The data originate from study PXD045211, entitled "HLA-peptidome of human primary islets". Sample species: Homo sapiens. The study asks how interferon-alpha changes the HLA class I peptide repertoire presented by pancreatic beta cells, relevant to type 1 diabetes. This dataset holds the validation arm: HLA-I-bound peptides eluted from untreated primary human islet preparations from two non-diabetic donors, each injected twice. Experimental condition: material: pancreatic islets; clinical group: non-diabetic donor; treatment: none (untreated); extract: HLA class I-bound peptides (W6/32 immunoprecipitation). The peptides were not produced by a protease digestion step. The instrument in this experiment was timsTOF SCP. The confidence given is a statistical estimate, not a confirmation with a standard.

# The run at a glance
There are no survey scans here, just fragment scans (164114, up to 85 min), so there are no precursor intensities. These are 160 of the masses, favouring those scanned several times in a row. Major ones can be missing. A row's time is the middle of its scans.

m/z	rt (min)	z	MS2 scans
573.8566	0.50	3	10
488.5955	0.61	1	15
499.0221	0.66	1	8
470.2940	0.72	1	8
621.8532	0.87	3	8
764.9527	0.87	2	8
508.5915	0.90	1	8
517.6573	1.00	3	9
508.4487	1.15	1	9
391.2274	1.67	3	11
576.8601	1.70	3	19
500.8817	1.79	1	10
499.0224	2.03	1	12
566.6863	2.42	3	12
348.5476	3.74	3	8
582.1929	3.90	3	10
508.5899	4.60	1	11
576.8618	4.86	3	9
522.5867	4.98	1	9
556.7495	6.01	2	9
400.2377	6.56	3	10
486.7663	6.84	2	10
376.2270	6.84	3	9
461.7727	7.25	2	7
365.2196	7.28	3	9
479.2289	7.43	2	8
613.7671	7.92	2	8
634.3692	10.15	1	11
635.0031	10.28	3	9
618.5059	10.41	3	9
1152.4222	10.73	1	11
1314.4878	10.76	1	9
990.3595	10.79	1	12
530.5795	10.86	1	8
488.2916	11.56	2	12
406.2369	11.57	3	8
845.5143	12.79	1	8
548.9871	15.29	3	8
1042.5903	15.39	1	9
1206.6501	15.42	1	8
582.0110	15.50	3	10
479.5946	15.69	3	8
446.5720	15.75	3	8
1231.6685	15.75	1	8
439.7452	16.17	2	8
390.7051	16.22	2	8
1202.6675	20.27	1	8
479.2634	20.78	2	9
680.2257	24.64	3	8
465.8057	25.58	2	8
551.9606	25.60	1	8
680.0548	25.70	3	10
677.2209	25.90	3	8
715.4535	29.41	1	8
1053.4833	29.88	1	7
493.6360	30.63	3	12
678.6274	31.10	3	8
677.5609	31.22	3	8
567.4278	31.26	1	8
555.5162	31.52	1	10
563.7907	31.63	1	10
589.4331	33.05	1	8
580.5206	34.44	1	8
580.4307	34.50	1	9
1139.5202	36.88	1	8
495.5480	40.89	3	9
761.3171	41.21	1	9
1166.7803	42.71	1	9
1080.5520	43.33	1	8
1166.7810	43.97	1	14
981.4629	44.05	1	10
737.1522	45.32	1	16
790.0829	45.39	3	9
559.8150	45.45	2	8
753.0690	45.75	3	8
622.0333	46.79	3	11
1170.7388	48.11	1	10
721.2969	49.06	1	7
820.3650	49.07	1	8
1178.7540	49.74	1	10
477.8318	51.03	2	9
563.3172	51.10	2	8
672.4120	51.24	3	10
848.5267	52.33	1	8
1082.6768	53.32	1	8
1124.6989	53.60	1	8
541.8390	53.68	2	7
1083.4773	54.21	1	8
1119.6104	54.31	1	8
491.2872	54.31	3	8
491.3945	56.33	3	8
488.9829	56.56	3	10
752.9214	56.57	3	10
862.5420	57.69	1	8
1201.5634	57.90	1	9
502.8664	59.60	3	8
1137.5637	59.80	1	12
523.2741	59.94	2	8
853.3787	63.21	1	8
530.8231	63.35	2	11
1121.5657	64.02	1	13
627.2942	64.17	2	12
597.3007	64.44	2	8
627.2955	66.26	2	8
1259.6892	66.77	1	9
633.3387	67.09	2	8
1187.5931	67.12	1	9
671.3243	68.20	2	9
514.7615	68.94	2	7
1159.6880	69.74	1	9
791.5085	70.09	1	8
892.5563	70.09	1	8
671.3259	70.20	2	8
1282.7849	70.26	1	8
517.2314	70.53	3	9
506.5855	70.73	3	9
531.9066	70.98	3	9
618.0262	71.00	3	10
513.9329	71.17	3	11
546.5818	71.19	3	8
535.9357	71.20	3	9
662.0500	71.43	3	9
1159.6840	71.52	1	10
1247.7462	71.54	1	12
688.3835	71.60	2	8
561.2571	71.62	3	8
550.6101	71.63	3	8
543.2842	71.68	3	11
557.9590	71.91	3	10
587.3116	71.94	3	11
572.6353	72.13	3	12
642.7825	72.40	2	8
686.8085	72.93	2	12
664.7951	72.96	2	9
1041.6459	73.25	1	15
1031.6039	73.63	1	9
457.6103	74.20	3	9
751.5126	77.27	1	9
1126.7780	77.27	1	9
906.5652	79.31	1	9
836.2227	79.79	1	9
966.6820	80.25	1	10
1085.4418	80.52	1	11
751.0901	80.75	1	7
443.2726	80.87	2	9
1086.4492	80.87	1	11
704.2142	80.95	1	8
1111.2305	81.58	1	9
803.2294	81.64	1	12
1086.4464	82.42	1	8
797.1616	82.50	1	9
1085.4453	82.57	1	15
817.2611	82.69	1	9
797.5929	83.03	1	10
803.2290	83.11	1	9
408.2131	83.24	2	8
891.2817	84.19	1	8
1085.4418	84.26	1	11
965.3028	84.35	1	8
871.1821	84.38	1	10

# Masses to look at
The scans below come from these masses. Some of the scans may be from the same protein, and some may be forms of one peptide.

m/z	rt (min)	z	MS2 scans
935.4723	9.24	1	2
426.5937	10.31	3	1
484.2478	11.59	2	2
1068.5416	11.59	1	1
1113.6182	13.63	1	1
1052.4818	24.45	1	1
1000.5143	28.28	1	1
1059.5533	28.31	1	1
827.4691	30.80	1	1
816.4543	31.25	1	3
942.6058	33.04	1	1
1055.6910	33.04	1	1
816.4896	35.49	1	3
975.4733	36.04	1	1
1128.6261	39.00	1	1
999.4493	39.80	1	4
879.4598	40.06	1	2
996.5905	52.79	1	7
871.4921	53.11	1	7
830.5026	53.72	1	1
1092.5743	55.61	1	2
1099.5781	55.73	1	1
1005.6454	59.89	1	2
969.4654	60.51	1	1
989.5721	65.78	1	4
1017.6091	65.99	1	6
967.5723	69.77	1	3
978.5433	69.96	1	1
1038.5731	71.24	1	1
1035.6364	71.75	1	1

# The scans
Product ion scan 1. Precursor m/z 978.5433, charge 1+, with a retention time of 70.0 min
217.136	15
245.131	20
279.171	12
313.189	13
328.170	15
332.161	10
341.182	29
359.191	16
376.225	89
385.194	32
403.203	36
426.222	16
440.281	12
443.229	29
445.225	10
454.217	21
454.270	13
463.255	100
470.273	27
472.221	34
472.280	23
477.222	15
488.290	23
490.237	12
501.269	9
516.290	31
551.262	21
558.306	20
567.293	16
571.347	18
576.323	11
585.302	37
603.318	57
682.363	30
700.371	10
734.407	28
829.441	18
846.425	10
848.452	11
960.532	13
Matched peaks: y(2) 279.171, y(3) 376.225, y(4) 463.255, y(7) 734.407, b(2) 245.131, b(4) 403.203, b(5) 516.290, b(6) 603.318, b(7) 700.371, b(4)-H2O 385.194, b(6)-H2O 585.302, b(7)-H2O 682.363, b(8)-H2O 829.441, a(2) 217.136, a(5) 488.290, p-H2O 960.532, internal-SPF 332.161, internal-TGIS 359.191
Peptide call: MLTGISPFL
Match probability: 99%

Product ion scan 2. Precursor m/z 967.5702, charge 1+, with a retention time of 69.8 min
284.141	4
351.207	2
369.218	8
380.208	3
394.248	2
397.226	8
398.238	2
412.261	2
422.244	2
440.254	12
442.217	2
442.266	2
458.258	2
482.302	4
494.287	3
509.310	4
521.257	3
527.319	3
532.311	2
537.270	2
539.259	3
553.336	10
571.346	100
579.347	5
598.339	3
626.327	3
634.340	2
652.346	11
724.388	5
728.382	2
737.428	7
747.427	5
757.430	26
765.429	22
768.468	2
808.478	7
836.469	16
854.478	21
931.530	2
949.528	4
Matched peaks: y(6) 571.346, y(7) 757.430, y(8) 854.478, b(3) 397.226, b(6) 652.346, b(7) 765.429, b(8) 836.469, y(6)-H2O 553.336, b(6)-H2O 634.340, b(7)-H2O 747.427, a(7) 737.428, a(8) 808.478, internal-PW 284.141, internal-PGTL 369.218, internal-PGTLA 440.254, internal-PWPGT 539.259
Peptide call: IPWPGTLAI
Match probability: 99%

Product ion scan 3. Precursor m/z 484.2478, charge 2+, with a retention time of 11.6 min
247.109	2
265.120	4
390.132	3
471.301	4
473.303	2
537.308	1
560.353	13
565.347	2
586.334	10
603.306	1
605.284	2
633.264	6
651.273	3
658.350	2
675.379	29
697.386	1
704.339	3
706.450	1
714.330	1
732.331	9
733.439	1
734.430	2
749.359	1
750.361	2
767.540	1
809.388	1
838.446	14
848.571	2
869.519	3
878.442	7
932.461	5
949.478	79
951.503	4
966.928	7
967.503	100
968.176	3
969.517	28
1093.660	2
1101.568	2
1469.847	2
Matched peaks: y(5) 560.353, y(6) 675.379, y(7) 838.446, b(5) 651.273, b(7) 878.442, y(6)-NH3 658.350, b(3)-H2O 390.132, b(5)-H2O 633.264, b(6)-H2O 732.331, a(2) 265.120, internal-SRVK 471.301
Peptide call: EYDSRVKA
Match probability: 99%

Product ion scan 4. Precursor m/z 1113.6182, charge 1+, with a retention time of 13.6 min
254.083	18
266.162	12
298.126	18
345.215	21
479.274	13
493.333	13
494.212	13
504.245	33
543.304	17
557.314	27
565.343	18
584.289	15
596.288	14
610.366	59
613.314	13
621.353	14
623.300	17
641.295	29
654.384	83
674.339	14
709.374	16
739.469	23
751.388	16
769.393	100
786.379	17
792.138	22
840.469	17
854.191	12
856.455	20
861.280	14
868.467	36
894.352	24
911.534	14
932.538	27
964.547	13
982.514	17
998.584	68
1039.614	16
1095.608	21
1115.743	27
Matched peaks: y(3) 345.215, y(5) 610.366, y(8) 998.584, b(4) 504.245, b(5) 641.295, b(6) 769.393, b(7) 868.467, b(8) 982.514, b(5)-H2O 623.300, b(6)-H2O 751.388, a(5) 613.314, a(7) 840.469, p-H2O 1095.608, internal-KH 266.162, internal-HKVN 479.274, internal-YKHK 557.314
Peptide call: DPYKHKVNI
Match probability: 99%

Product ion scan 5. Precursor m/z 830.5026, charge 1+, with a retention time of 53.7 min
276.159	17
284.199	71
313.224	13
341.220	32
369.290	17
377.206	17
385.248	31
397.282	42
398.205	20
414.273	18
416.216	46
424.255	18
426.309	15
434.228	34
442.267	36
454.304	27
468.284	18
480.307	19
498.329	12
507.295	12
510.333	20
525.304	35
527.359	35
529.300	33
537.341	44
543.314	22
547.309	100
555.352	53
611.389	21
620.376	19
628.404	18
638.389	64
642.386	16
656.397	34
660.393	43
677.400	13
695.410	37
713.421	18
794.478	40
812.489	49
Matched peaks: y(3) 276.159, y(4) 377.206, y(5) 434.228, y(6) 547.309, y(7) 660.393, b(3) 284.199, b(4) 397.282, b(5) 454.304, b(6) 555.352, b(7) 656.397, b(8) 713.421, y(5)-H2O 416.216, y(6)-H2O 529.300, y(7)-H2O 642.386, b(6)-H2O 537.341, b(7)-H2O 638.389, b(8)-H2O 695.410, a(4) 369.290, a(5) 426.309, a(6) 527.359, a(7) 628.404, p-H2O 812.489, internal-LIGT 385.248
Peptide call: GLLIGTTGV
Match probability: 99%

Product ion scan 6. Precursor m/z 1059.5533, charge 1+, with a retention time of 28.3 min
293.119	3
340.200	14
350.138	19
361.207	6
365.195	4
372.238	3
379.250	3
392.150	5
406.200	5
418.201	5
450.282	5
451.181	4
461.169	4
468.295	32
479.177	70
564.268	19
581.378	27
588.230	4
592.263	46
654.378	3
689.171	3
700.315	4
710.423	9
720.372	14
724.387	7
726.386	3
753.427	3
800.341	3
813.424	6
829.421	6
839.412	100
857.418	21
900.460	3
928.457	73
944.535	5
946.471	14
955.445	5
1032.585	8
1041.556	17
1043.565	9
Matched peaks: y(3) 340.200, y(4) 468.295, y(5) 581.378, y(6) 710.423, y(8) 944.535, b(3) 350.138, b(4) 479.177, b(5) 592.263, b(7) 857.418, b(8) 928.457, y(4)-H2O 450.282, b(4)-H2O 461.169, b(7)-H2O 839.412, a(4) 451.181, a(5) 564.268, a(7) 829.421, a(8) 900.460, internal-YE 293.119, internal-LKH 379.250, internal-YEL 406.200
Peptide call: DAYELKHAL
Match probability: 99%

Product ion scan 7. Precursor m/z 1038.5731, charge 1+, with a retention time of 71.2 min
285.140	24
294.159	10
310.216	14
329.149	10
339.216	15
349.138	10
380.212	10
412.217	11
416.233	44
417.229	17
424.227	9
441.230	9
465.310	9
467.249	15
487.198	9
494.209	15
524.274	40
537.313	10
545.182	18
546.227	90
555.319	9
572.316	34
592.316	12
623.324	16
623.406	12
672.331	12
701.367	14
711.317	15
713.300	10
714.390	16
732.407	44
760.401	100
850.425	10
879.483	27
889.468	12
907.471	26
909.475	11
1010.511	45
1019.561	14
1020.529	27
Matched peaks: y(3) 416.233, y(5) 572.316, y(6) 701.367, b(4) 467.249, b(5) 524.274, b(6) 623.324, b(7) 760.401, b(8) 907.471, b(8)-H2O 889.468, a(3) 310.216, a(7) 732.407, a(8) 879.483, p-H2O 1020.529, internal-HF 285.140, internal-GVH 294.159, internal-GVHF 441.230, y(3) isotope 417.229
Peptide call: [Gln->pyro-Glu]-QILEGVHFL
Match probability: 99%

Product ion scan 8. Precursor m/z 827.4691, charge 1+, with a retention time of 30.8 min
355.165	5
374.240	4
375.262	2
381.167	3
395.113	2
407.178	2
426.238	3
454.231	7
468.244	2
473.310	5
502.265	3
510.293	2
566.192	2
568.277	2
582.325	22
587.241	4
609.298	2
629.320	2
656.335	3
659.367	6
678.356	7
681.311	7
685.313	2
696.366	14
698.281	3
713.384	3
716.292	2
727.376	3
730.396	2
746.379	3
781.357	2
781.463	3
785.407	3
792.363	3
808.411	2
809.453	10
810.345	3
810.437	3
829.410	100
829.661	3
Matched peaks: y(3) 374.240, y(4) 473.310, y(6) 659.367, y(7) 730.396, b(4) 355.165, b(5) 454.231, b(6) 582.325, b(7) 696.366, y(7)-NH3 713.384, b(7)-H2O 678.356, a(5) 426.238, p-H2O 809.453, p-NH3 810.437
Peptide call: PAADVKNI
Match probability: 99%

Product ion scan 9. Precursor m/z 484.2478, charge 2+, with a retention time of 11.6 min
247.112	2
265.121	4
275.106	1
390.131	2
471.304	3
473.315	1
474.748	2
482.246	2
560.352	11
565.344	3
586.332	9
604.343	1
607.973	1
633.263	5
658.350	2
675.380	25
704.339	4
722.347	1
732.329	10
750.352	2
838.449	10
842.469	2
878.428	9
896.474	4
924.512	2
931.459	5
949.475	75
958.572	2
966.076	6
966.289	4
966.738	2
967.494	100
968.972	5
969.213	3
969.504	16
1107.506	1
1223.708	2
Same precursor as scan 3 and at about the same time. The peaks in common include scan 3's b(7), y(5), y(6) and y(7).
Matched peaks: y(4) 473.315, y(5) 560.352, y(6) 675.380, y(7) 838.449, b(6) 750.352, b(7) 878.428, y(6)-NH3 658.350, b(2)-H2O 275.106, b(3)-H2O 390.131, b(5)-H2O 633.263, b(6)-H2O 732.329, a(2) 265.121, a(6) 722.347, p 967.494, internal-SRVK 471.304
Peptide call: EYDSRVKA
Match probability: 99%

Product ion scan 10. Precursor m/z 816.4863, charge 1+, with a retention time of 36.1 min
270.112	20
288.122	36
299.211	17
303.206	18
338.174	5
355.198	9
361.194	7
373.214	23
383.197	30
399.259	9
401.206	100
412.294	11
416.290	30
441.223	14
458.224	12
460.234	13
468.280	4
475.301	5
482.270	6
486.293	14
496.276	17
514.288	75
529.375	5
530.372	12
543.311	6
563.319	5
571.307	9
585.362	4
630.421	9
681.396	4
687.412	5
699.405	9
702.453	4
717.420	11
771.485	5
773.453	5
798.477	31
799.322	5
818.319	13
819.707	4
Matched peaks: y(3) 303.206, y(4) 416.290, y(5) 529.375, y(6) 630.421, b(3) 288.122, b(4) 401.206, b(5) 514.288, b(6) 571.307, b(7) 699.405, y(4)-NH3 399.259, b(4)-H2O 383.197, b(5)-H2O 496.276, b(7)-H2O 681.396, a(4) 373.214, a(5) 486.293, a(6) 543.311, p-H2O 798.477, internal-IGK 299.211, internal-LIGK 412.294
Peptide call: DATLIGKV
Match probability: 55%
Next best: GETLLGKV (prob. 40%)
Different peptides fit this precursor.

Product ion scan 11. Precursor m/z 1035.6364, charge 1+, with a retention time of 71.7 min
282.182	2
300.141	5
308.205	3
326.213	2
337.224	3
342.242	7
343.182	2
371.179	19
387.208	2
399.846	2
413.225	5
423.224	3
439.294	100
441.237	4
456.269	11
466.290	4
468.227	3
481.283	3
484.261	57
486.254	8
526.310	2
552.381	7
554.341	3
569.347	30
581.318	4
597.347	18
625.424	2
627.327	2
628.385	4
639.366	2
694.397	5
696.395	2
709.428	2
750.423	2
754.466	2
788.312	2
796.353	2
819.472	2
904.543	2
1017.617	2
Matched peaks: y(3) 342.242, y(4) 439.294, y(5) 552.381, y(7) 754.466, b(3) 282.182, b(4) 413.225, b(5) 484.261, b(6) 597.347, b(7) 694.397, b(9) 904.543, a(5) 456.269, a(6) 569.347, p-H2O 1017.617, internal-PAM 300.141, internal-PAMA 371.179, internal-AMAI 387.208, internal-PAMAIP 581.318
Peptide call: IPAMAIPPLI
Match probability: 99%

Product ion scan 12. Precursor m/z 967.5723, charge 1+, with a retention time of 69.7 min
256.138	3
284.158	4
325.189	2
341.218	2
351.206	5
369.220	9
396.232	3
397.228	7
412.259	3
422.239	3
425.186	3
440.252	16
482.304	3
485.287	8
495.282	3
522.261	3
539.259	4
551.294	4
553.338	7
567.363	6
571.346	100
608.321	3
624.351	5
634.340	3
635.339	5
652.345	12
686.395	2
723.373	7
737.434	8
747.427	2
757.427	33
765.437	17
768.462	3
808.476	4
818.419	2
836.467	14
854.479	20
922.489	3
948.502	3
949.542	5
Same precursor as scan 2 and at about the same time. The peaks in common include scan 2's b(3), b(6), b(7), b(8), y(6), y(7) and y(8).
Matched peaks: y(6) 571.346, y(7) 757.427, y(8) 854.479, b(3) 397.228, b(5) 551.294, b(6) 652.345, b(7) 765.437, b(8) 836.467, y(6)-H2O 553.338, b(6)-H2O 634.340, b(7)-H2O 747.427, a(6) 624.351, a(7) 737.434, a(8) 808.476, p-H2O 949.542, internal-PGTL 369.220, internal-PGTLA 440.252, internal-PWPGT 539.259
Peptide call: IPWPGTLAI
Match probability: 99%

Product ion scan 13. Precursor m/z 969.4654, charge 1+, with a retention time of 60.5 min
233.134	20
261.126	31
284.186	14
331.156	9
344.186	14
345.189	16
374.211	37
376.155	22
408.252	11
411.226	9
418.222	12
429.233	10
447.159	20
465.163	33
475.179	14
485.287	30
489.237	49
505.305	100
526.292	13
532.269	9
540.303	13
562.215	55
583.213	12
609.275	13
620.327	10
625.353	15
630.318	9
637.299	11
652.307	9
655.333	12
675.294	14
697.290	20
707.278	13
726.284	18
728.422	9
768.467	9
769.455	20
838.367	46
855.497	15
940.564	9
Matched peaks: y(3) 408.252, y(4) 505.305, y(5) 620.327, b(4) 465.163, b(5) 562.215, b(7) 838.367, b(4)-H2O 447.159, b(6)-H2O 707.278, internal-PYL 374.211, internal-YDP 376.155, internal-DPYL 489.237
Peptide call: DAYDPYLI
Match probability: 99%
Further peaks fit a co-eluting peptide: SLLDPVPEV, charge 1, m/z 968.54; its peaks: y(3) 344.186, b(4) 429.233, b(5) 526.292, y(5) 540.303, b(6) 625.353, y(6) 655.333

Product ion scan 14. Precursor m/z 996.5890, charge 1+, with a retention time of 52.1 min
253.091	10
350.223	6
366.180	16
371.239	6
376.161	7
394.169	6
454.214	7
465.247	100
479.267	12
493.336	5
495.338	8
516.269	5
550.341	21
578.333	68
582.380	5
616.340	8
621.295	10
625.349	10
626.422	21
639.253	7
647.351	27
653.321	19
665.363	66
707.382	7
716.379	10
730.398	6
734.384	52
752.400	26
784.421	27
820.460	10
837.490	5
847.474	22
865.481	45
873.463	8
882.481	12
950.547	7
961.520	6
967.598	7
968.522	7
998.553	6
Matched peaks: y(7) 784.421, b(3) 350.223, b(4) 465.247, b(5) 578.333, b(6) 665.363, b(7) 752.400, b(8) 865.481, b(7)-H2O 734.384, b(8)-H2O 847.474, a(5) 550.341, a(8) 837.490, internal-HD 253.091, internal-LHD 366.180, internal-LHDI 479.267
Peptide call: VLHDISSLL
Match probability: 99%

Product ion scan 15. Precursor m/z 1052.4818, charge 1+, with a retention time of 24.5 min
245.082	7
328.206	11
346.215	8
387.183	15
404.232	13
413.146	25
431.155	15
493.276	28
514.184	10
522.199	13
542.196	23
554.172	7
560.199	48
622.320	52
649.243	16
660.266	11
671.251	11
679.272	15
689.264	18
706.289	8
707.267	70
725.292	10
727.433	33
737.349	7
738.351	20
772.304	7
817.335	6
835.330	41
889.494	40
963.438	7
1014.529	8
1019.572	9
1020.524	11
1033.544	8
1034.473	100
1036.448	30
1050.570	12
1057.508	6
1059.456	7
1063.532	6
Matched peaks: y(3) 346.215, y(4) 493.276, y(5) 622.320, y(6) 737.349, b(3) 431.155, b(4) 560.199, b(5) 707.267, b(6) 835.330, b(7) 963.438, b(4)-H2O 542.196, b(5)-H2O 689.264, a(5) 679.272, p-H2O 1034.473, internal-FQK 404.232
Peptide call: EWDEFQKA
Match probability: 99%

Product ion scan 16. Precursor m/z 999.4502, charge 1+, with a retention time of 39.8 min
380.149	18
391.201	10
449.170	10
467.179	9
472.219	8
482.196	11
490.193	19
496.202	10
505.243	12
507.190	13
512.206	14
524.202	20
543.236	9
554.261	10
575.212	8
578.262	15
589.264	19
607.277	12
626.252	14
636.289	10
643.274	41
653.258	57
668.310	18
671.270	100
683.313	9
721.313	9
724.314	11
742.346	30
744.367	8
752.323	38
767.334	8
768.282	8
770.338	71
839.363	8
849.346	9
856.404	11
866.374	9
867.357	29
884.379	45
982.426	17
Matched peaks: b(3) 380.149, b(4) 467.179, b(5) 524.202, b(6) 671.270, b(7) 770.338, b(8) 884.379, b(4)-H2O 449.170, b(6)-H2O 653.258, b(7)-H2O 752.323, b(8)-H2O 866.374, b(8)-NH3 867.357, a(5) 496.202, a(6) 643.274, a(7) 742.346, p-NH3 982.426, internal-SGFV 391.201
Peptide call: SEYSGFVNP
Match probability: 99%

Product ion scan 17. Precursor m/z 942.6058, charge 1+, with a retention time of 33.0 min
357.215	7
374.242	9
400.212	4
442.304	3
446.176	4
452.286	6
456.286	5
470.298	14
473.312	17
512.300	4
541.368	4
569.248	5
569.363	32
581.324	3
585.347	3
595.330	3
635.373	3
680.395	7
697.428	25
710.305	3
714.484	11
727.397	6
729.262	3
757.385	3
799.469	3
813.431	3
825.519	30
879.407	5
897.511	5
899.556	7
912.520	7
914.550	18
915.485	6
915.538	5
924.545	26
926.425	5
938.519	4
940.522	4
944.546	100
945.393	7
Matched peaks: y(3) 374.242, y(4) 473.312, y(6) 714.484, b(3) 357.215, b(4) 470.298, b(5) 569.363, b(6) 697.428, b(7) 825.519, y(4)-NH3 456.286, b(4)-H2O 452.286, b(6)-NH3 680.395, a(4) 442.304, a(5) 541.368
Peptide call: LDKIVQKV
Match probability: 99%

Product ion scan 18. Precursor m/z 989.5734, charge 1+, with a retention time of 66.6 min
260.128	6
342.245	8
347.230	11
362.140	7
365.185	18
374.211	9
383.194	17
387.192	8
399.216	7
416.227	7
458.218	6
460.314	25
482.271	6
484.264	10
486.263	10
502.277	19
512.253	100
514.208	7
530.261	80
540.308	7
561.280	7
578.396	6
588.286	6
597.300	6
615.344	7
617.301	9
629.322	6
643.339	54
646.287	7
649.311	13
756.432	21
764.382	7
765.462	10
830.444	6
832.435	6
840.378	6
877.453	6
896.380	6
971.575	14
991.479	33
Matched peaks: y(3) 347.230, y(4) 460.314, b(4) 383.194, b(5) 530.261, b(7) 756.432, b(4)-H2O 365.185, b(5)-H2O 512.253
Peptide call: [Gln->pyro-Glu]-QIASFLLSK
Match probability: 99%

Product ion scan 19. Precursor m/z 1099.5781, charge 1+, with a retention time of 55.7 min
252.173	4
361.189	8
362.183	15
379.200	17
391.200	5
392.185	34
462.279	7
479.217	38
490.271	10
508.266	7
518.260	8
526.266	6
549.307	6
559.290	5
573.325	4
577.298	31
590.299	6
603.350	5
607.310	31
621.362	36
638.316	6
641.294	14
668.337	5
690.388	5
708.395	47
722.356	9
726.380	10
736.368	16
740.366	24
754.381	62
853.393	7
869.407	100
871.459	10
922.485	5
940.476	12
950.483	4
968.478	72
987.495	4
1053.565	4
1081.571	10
Matched peaks: y(5) 621.362, y(6) 708.395, y(7) 871.459, b(3) 392.185, b(4) 479.217, b(5) 607.310, b(6) 754.381, b(7) 869.407, b(8) 968.478, y(5)-H2O 603.350, y(6)-H2O 690.388, b(6)-H2O 736.368, a(6) 726.380, a(8) 940.476, internal-YSK-H2O 361.189, internal-YSK 379.200, internal-KFD 391.200, internal-KFDV 490.271, internal-YSKF 526.266
Peptide call: DIYSKFDVI
Match probability: 99%

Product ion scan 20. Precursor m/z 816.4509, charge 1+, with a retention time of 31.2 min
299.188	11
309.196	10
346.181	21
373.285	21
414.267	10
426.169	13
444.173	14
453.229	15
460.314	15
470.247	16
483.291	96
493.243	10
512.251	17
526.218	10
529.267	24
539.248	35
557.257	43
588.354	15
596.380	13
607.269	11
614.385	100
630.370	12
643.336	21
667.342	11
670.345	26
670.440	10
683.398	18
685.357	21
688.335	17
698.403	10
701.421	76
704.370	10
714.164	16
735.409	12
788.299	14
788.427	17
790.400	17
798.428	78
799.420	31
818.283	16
Matched peaks: y(3) 373.285, y(4) 460.314, y(6) 614.385, y(7) 701.421, b(5) 444.173, b(6) 557.257, b(7) 685.357, y(6)-H2O 596.380, b(6)-H2O 539.248, b(7)-H2O 667.342, a(6) 529.267, p-NH3 799.420, internal-PGSLK 483.291
Peptide call: DSPGSLKI
Match probability: 95%

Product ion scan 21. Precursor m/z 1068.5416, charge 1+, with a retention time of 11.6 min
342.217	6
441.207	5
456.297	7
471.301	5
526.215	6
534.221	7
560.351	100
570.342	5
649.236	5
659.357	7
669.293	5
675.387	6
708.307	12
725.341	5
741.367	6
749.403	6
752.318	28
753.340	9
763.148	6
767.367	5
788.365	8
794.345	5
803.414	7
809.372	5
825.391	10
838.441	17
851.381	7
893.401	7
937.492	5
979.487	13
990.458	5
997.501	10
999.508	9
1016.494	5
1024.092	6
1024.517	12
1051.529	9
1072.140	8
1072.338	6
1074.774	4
Compared with scan 3, this peptide measures about 101.05 Da heavier. Shared peaks include scan 3's y(5), y(6) and y(7). Shifted by that mass: that scan's b(5) to 752.318 (b(6) here), b(7) to 979.487 (b(8) here).
Matched peaks: y(5) 560.351, y(6) 675.387, y(7) 838.441, b(6) 752.318, b(7) 851.381, b(8) 979.487, y(4)-NH3 456.297, internal-SRVK 471.301
Peptide call: TEYDSRVKA
Match probability: 99%

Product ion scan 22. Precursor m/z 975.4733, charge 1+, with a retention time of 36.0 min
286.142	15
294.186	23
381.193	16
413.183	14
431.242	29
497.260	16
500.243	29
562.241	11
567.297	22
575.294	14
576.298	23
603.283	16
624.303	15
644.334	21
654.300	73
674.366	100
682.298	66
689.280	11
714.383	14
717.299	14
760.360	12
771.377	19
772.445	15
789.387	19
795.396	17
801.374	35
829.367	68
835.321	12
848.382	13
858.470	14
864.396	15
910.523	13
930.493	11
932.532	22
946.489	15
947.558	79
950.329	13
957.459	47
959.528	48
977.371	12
Matched peaks: y(2) 294.186, y(3) 431.242, y(5) 575.294, y(6) 674.366, y(7) 789.387, b(6) 682.298, b(7) 829.367, y(7)-H2O 771.377, a(6) 654.300, a(7) 801.374, p-H2O 957.459, internal-VGSH 381.193
Peptide call: WDVGSHFK
Match probability: 95%

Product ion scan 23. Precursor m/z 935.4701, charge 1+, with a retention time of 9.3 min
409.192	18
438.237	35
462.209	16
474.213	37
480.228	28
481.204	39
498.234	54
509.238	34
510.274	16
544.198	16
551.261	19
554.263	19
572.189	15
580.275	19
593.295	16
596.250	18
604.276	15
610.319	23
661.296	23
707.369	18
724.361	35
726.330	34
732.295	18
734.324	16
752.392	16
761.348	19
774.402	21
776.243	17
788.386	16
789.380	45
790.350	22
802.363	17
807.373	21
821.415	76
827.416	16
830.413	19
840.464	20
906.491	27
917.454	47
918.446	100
Matched peaks: y(3) 438.237, y(5) 610.319, y(6) 724.361, y(7) 821.415, b(5) 498.234, b(6) 661.296, y(5)-NH3 593.295, b(4)-H2O 409.192, b(5)-H2O 480.228, b(5)-NH3 481.204, p-H2O 917.454, p-NH3 918.446
Peptide call: NPNTAYQK
Match probability: 95%

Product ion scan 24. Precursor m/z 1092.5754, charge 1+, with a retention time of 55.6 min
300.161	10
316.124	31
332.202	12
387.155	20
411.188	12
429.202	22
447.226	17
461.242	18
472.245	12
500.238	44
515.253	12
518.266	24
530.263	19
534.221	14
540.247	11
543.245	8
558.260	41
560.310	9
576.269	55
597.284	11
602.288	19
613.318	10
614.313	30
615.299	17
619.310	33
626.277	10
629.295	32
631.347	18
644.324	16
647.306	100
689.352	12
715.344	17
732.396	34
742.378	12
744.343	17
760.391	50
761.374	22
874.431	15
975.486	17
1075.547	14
Matched peaks: y(7) 761.374, b(3) 332.202, b(4) 461.242, b(5) 576.269, b(6) 647.306, b(7) 760.391, b(8) 874.431, b(9) 975.486, y(6)-H2O 614.313, y(6)-NH3 615.299, y(7)-NH3 744.343, b(5)-H2O 558.260, b(6)-H2O 629.295, b(7)-H2O 742.378, a(6) 619.310, a(7) 732.396, p-NH3 1075.547, internal-DAL 300.161, internal-AEDA 387.155, internal-LAED 429.202
Peptide call: FLAEDALNTV
Match probability: 99%

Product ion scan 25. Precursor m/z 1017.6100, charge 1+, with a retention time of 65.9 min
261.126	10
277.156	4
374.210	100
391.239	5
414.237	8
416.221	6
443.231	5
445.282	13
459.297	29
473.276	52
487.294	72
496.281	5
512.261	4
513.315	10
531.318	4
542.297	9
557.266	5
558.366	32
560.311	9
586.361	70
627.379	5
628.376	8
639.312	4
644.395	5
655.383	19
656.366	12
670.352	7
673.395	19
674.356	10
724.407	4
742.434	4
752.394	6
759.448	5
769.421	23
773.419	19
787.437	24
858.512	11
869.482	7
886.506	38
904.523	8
Matched peaks: y(5) 531.318, y(6) 644.395, y(8) 904.523, b(3) 374.210, b(4) 487.294, b(5) 586.361, b(6) 673.395, b(7) 787.437, b(8) 886.506, y(4)-H2O 414.237, y(6)-NH3 627.379, b(6)-H2O 655.383, b(7)-H2O 769.421, b(8)-NH3 869.482, a(4) 459.297, a(5) 558.366, a(7) 759.448, a(8) 858.512, internal-PY 261.126, internal-YL 277.156, internal-PYLV 473.276, internal-PYLVS 560.311, internal-PYLVSN 674.356
Peptide call: LPYLVSNVI
Match probability: 99%

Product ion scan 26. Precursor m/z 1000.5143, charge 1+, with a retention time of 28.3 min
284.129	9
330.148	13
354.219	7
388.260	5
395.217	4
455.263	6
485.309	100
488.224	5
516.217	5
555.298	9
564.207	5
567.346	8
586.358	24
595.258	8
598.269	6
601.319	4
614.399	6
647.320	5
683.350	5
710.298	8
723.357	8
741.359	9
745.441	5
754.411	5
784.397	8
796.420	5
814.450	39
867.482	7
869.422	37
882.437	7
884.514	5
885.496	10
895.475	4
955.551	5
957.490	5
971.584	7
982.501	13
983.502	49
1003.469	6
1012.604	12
Matched peaks: y(3) 388.260, y(4) 485.309, y(5) 586.358, y(7) 814.450, y(8) 885.496, b(3) 284.129, b(5) 516.217, b(7) 741.359, b(8) 869.422, y(7)-H2O 796.420, y(8)-H2O 867.482, b(6)-H2O 595.258, b(7)-H2O 723.357, a(5) 488.224, p-H2O 982.501, p-NH3 983.502, internal-PMT 330.148, internal-PKQ 354.219, internal-TPKQ 455.263, internal-PMTPK 555.298, internal-PMTPKQ 683.350
Peptide call: DAPMTPKQI
Match probability: 99%

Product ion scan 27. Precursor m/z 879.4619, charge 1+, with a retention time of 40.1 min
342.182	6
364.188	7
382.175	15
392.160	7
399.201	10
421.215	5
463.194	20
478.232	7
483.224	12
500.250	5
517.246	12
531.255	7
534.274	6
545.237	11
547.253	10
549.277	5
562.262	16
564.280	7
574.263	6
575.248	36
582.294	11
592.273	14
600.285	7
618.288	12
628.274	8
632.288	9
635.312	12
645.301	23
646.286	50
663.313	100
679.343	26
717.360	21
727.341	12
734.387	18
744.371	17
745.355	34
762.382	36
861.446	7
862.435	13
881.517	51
Matched peaks: y(7) 679.343, b(3) 364.188, b(4) 421.215, b(5) 478.232, b(6) 592.273, b(7) 663.313, b(8) 762.382, b(6)-H2O 574.263, b(6)-NH3 575.248, b(7)-H2O 645.301, b(7)-NH3 646.286, b(8)-H2O 744.371, b(8)-NH3 745.355, a(6) 564.280, a(7) 635.312, a(8) 734.387, p-H2O 861.446, p-NH3 862.435, internal-GNAV 342.182, internal-YGGN 392.160
Peptide call: SLYGGNAVV
Match probability: 99%

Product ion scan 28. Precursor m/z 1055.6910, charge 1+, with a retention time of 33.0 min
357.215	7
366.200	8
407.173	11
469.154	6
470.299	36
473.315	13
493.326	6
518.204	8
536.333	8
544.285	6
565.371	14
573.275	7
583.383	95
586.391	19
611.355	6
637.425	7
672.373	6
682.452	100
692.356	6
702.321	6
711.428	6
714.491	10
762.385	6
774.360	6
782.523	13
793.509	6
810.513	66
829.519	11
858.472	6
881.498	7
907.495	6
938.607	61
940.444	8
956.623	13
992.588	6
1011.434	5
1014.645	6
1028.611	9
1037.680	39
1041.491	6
Compared with scan 17, this peptide measures about 113.09 Da heavier. Recurring here: that scan's y(4) and y(6). Moved by the same mass: that scan's b(3) to 470.299 (b(4) here), b(4) to 583.383 (b(5) here), b(5) to 682.452 (b(6) here), b(6) to 810.513 (b(7) here), b(7) to 938.607 (b(8) here).
Matched peaks: y(4) 473.315, y(5) 586.391, y(6) 714.491, y(7) 829.519, b(4) 470.299, b(5) 583.383, b(6) 682.452, b(7) 810.513, b(8) 938.607, b(5)-H2O 565.371, a(7) 782.523, p-H2O 1037.680, internal-LDK 357.215
Peptide call: ILDKIVQKV
Match probability: 99%

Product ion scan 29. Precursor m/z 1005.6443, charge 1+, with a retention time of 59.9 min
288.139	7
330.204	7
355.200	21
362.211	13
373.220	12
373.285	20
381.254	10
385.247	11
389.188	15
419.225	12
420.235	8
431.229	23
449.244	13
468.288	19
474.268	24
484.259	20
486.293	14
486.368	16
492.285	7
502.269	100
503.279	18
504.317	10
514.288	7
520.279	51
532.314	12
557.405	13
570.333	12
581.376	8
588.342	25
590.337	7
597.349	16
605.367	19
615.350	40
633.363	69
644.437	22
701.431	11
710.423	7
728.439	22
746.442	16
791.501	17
Matched peaks: y(3) 373.285, y(4) 486.368, y(5) 557.405, y(6) 644.437, y(7) 791.501, b(3) 362.211, b(4) 449.244, b(5) 520.279, b(6) 633.363, b(7) 746.442, b(4)-H2O 431.229, b(5)-H2O 502.269, b(6)-H2O 615.350, b(7)-H2O 728.439, a(5) 492.285, a(6) 605.367, internal-SALL 385.247, internal-LFSA 419.225, b(5)-H2O isotope 503.279
Peptide call: TLFSALLIK
Match probability: 99%

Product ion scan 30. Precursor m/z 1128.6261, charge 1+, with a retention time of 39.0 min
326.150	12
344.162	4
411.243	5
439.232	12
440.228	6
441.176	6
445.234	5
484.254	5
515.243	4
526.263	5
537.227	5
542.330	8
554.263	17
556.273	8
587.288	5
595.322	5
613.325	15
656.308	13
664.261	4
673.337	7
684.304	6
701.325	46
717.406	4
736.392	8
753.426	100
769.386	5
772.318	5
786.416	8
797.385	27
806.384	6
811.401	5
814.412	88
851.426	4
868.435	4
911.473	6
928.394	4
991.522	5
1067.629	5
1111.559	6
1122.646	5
Matched peaks: y(5) 542.330, y(7) 753.426, b(5) 587.288, b(6) 701.325, b(7) 814.412, b(8) 911.473, y(7)-NH3 736.392, y(8)-NH3 851.426, b(6)-NH3 684.304, b(7)-NH3 797.385, a(6) 673.337, a(7) 786.416, internal-PNN 326.150, internal-PNNI 439.232, internal-DPNN 441.176, internal-PNNI isotope 440.228
Peptide call: FLDPNNIPKA
Match probability: 99%

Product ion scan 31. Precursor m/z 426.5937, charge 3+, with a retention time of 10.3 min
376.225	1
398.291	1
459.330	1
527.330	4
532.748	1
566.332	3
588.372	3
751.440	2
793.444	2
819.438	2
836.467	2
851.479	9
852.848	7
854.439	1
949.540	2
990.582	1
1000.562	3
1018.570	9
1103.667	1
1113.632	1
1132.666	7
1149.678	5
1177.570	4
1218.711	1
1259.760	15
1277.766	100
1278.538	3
Matched peaks: y(4) 459.330, y(5) 588.372, y(6) 751.440, y(6)++ 376.225, b(3) 398.291, b(4) 527.330, b(6) 819.438, b(8) 1018.570, b(9)++ 566.332, b(8)-H2O 1000.562, b(9)-H2O 1113.632, a(8) 990.582, p 1277.766
Peptide call: RLKEYEKALK
Match probability: 99%

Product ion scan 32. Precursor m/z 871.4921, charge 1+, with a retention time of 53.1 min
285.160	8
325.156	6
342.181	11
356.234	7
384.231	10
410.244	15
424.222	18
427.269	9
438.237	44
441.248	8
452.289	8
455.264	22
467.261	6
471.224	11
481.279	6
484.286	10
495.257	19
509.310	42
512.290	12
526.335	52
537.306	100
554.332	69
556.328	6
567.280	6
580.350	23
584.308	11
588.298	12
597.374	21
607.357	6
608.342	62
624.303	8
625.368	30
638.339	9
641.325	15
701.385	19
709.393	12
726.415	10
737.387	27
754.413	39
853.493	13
Matched peaks: y(6) 588.298, y(7) 701.385, b(5) 455.264, b(6) 554.332, b(7) 625.368, b(8) 754.413, b(5)-NH3 438.237, b(6)-NH3 537.306, b(7)-H2O 607.357, b(7)-NH3 608.342, b(8)-NH3 737.387, a(5) 427.269, a(6) 526.335, a(7) 597.374, a(8) 726.415, internal-LGN 285.160, internal-GNVA 342.181, internal-LGNV 384.231
Peptide call: GLLGNVAEV
Match probability: 99%

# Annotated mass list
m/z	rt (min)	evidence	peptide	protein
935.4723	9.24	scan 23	NPNTAYQK	PPP4R3A (or a close relative)
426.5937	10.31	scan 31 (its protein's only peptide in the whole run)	RLKEYEKALK	FIS1 (rests on one peptide)
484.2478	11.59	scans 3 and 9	EYDSRVKA	PSMC3
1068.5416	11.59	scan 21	TEYDSRVKA	PSMC3
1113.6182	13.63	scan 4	DPYKHKVNI	MTOR
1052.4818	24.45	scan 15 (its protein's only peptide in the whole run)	EWDEFQKA	ZNF830 (rests on one peptide)
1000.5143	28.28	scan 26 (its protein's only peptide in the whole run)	DAPMTPKQI	ASXL1 (rests on one peptide)
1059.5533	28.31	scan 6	DAYELKHAL	ANXA5
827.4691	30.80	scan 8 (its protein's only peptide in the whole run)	PAADVKNI	VPS33A (rests on one peptide)
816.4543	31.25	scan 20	DSPGSLKI	ITPRIP
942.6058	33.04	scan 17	LDKIVQKV	FBXO25
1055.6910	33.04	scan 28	ILDKIVQKV	FBXO25
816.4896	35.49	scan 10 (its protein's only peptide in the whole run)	DATLIGKV (uncertain)	TANC1, if the peptide is right (rests on one peptide)
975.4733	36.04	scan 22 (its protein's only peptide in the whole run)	WDVGSHFK	ARL17A (rests on one peptide)
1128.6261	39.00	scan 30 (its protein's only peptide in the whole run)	FLDPNNIPKA	ALG8 (rests on one peptide)
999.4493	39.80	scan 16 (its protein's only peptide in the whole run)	SEYSGFVNP	AP1AR (rests on one peptide)
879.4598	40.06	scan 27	SLYGGNAVV	ATP6AP2
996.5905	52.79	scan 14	VLHDISSLL	ATP6AP2
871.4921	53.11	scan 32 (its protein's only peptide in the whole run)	GLLGNVAEV	ZER1 (rests on one peptide)
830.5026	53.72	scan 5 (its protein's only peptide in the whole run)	GLLIGTTGV	SOCS6 (rests on one peptide)
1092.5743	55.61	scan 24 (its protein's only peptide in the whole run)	FLAEDALNTV	DDR1 (rests on one peptide)
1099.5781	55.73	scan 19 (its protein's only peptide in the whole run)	DIYSKFDVI	PRKAG1 (or a close relative) (rests on one peptide)
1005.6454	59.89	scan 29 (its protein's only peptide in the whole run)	TLFSALLIK	XRCC6 (rests on one peptide)
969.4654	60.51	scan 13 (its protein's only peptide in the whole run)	DAYDPYLI	CCNQ (rests on one peptide)
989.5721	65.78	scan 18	[Gln->pyro-Glu]-QIASFLLSK	ITPRIP
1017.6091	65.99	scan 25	LPYLVSNVI	PSMC3
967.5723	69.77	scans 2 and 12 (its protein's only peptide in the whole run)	IPWPGTLAI	PHF21A (rests on one peptide)
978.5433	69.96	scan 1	MLTGISPFL	STK17A
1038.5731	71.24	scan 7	[Gln->pyro-Glu]-QILEGVHFL	STK17A
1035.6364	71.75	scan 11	IPAMAIPPLI	SFXN3

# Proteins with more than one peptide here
- Scans 1 and 7: 2 peptides of Serine/threonine-protein kinase 17A (STK17A, Q9UEE5). These scans cover residues 169-177 and 256-264 of its 414 residues.
- Scans 3, 9, 21 and 25: 3 peptides of 26S proteasome regulatory subunit 6A (PSMC3, P17980). These scans cover residues 86-94 and 166-174 of its 439 residues.
- Scans 14 and 27: 2 peptides of Renin receptor (ATP6AP2, O75787). These scans cover residues 189-197 and 253-261 of its 350 residues.
- Scans 17 and 28: 2 peptides of F-box only protein 25 (FBXO25, Q8TCJ0). These scans cover residues 151-159 of its 367 residues.
- Scans 18 and 20: 2 peptides of Inositol 1,4,5-trisphosphate receptor-interacting protein (ITPRIP, Q8IWB1). These scans cover residues 329-336 and 410-418 of its 547 residues.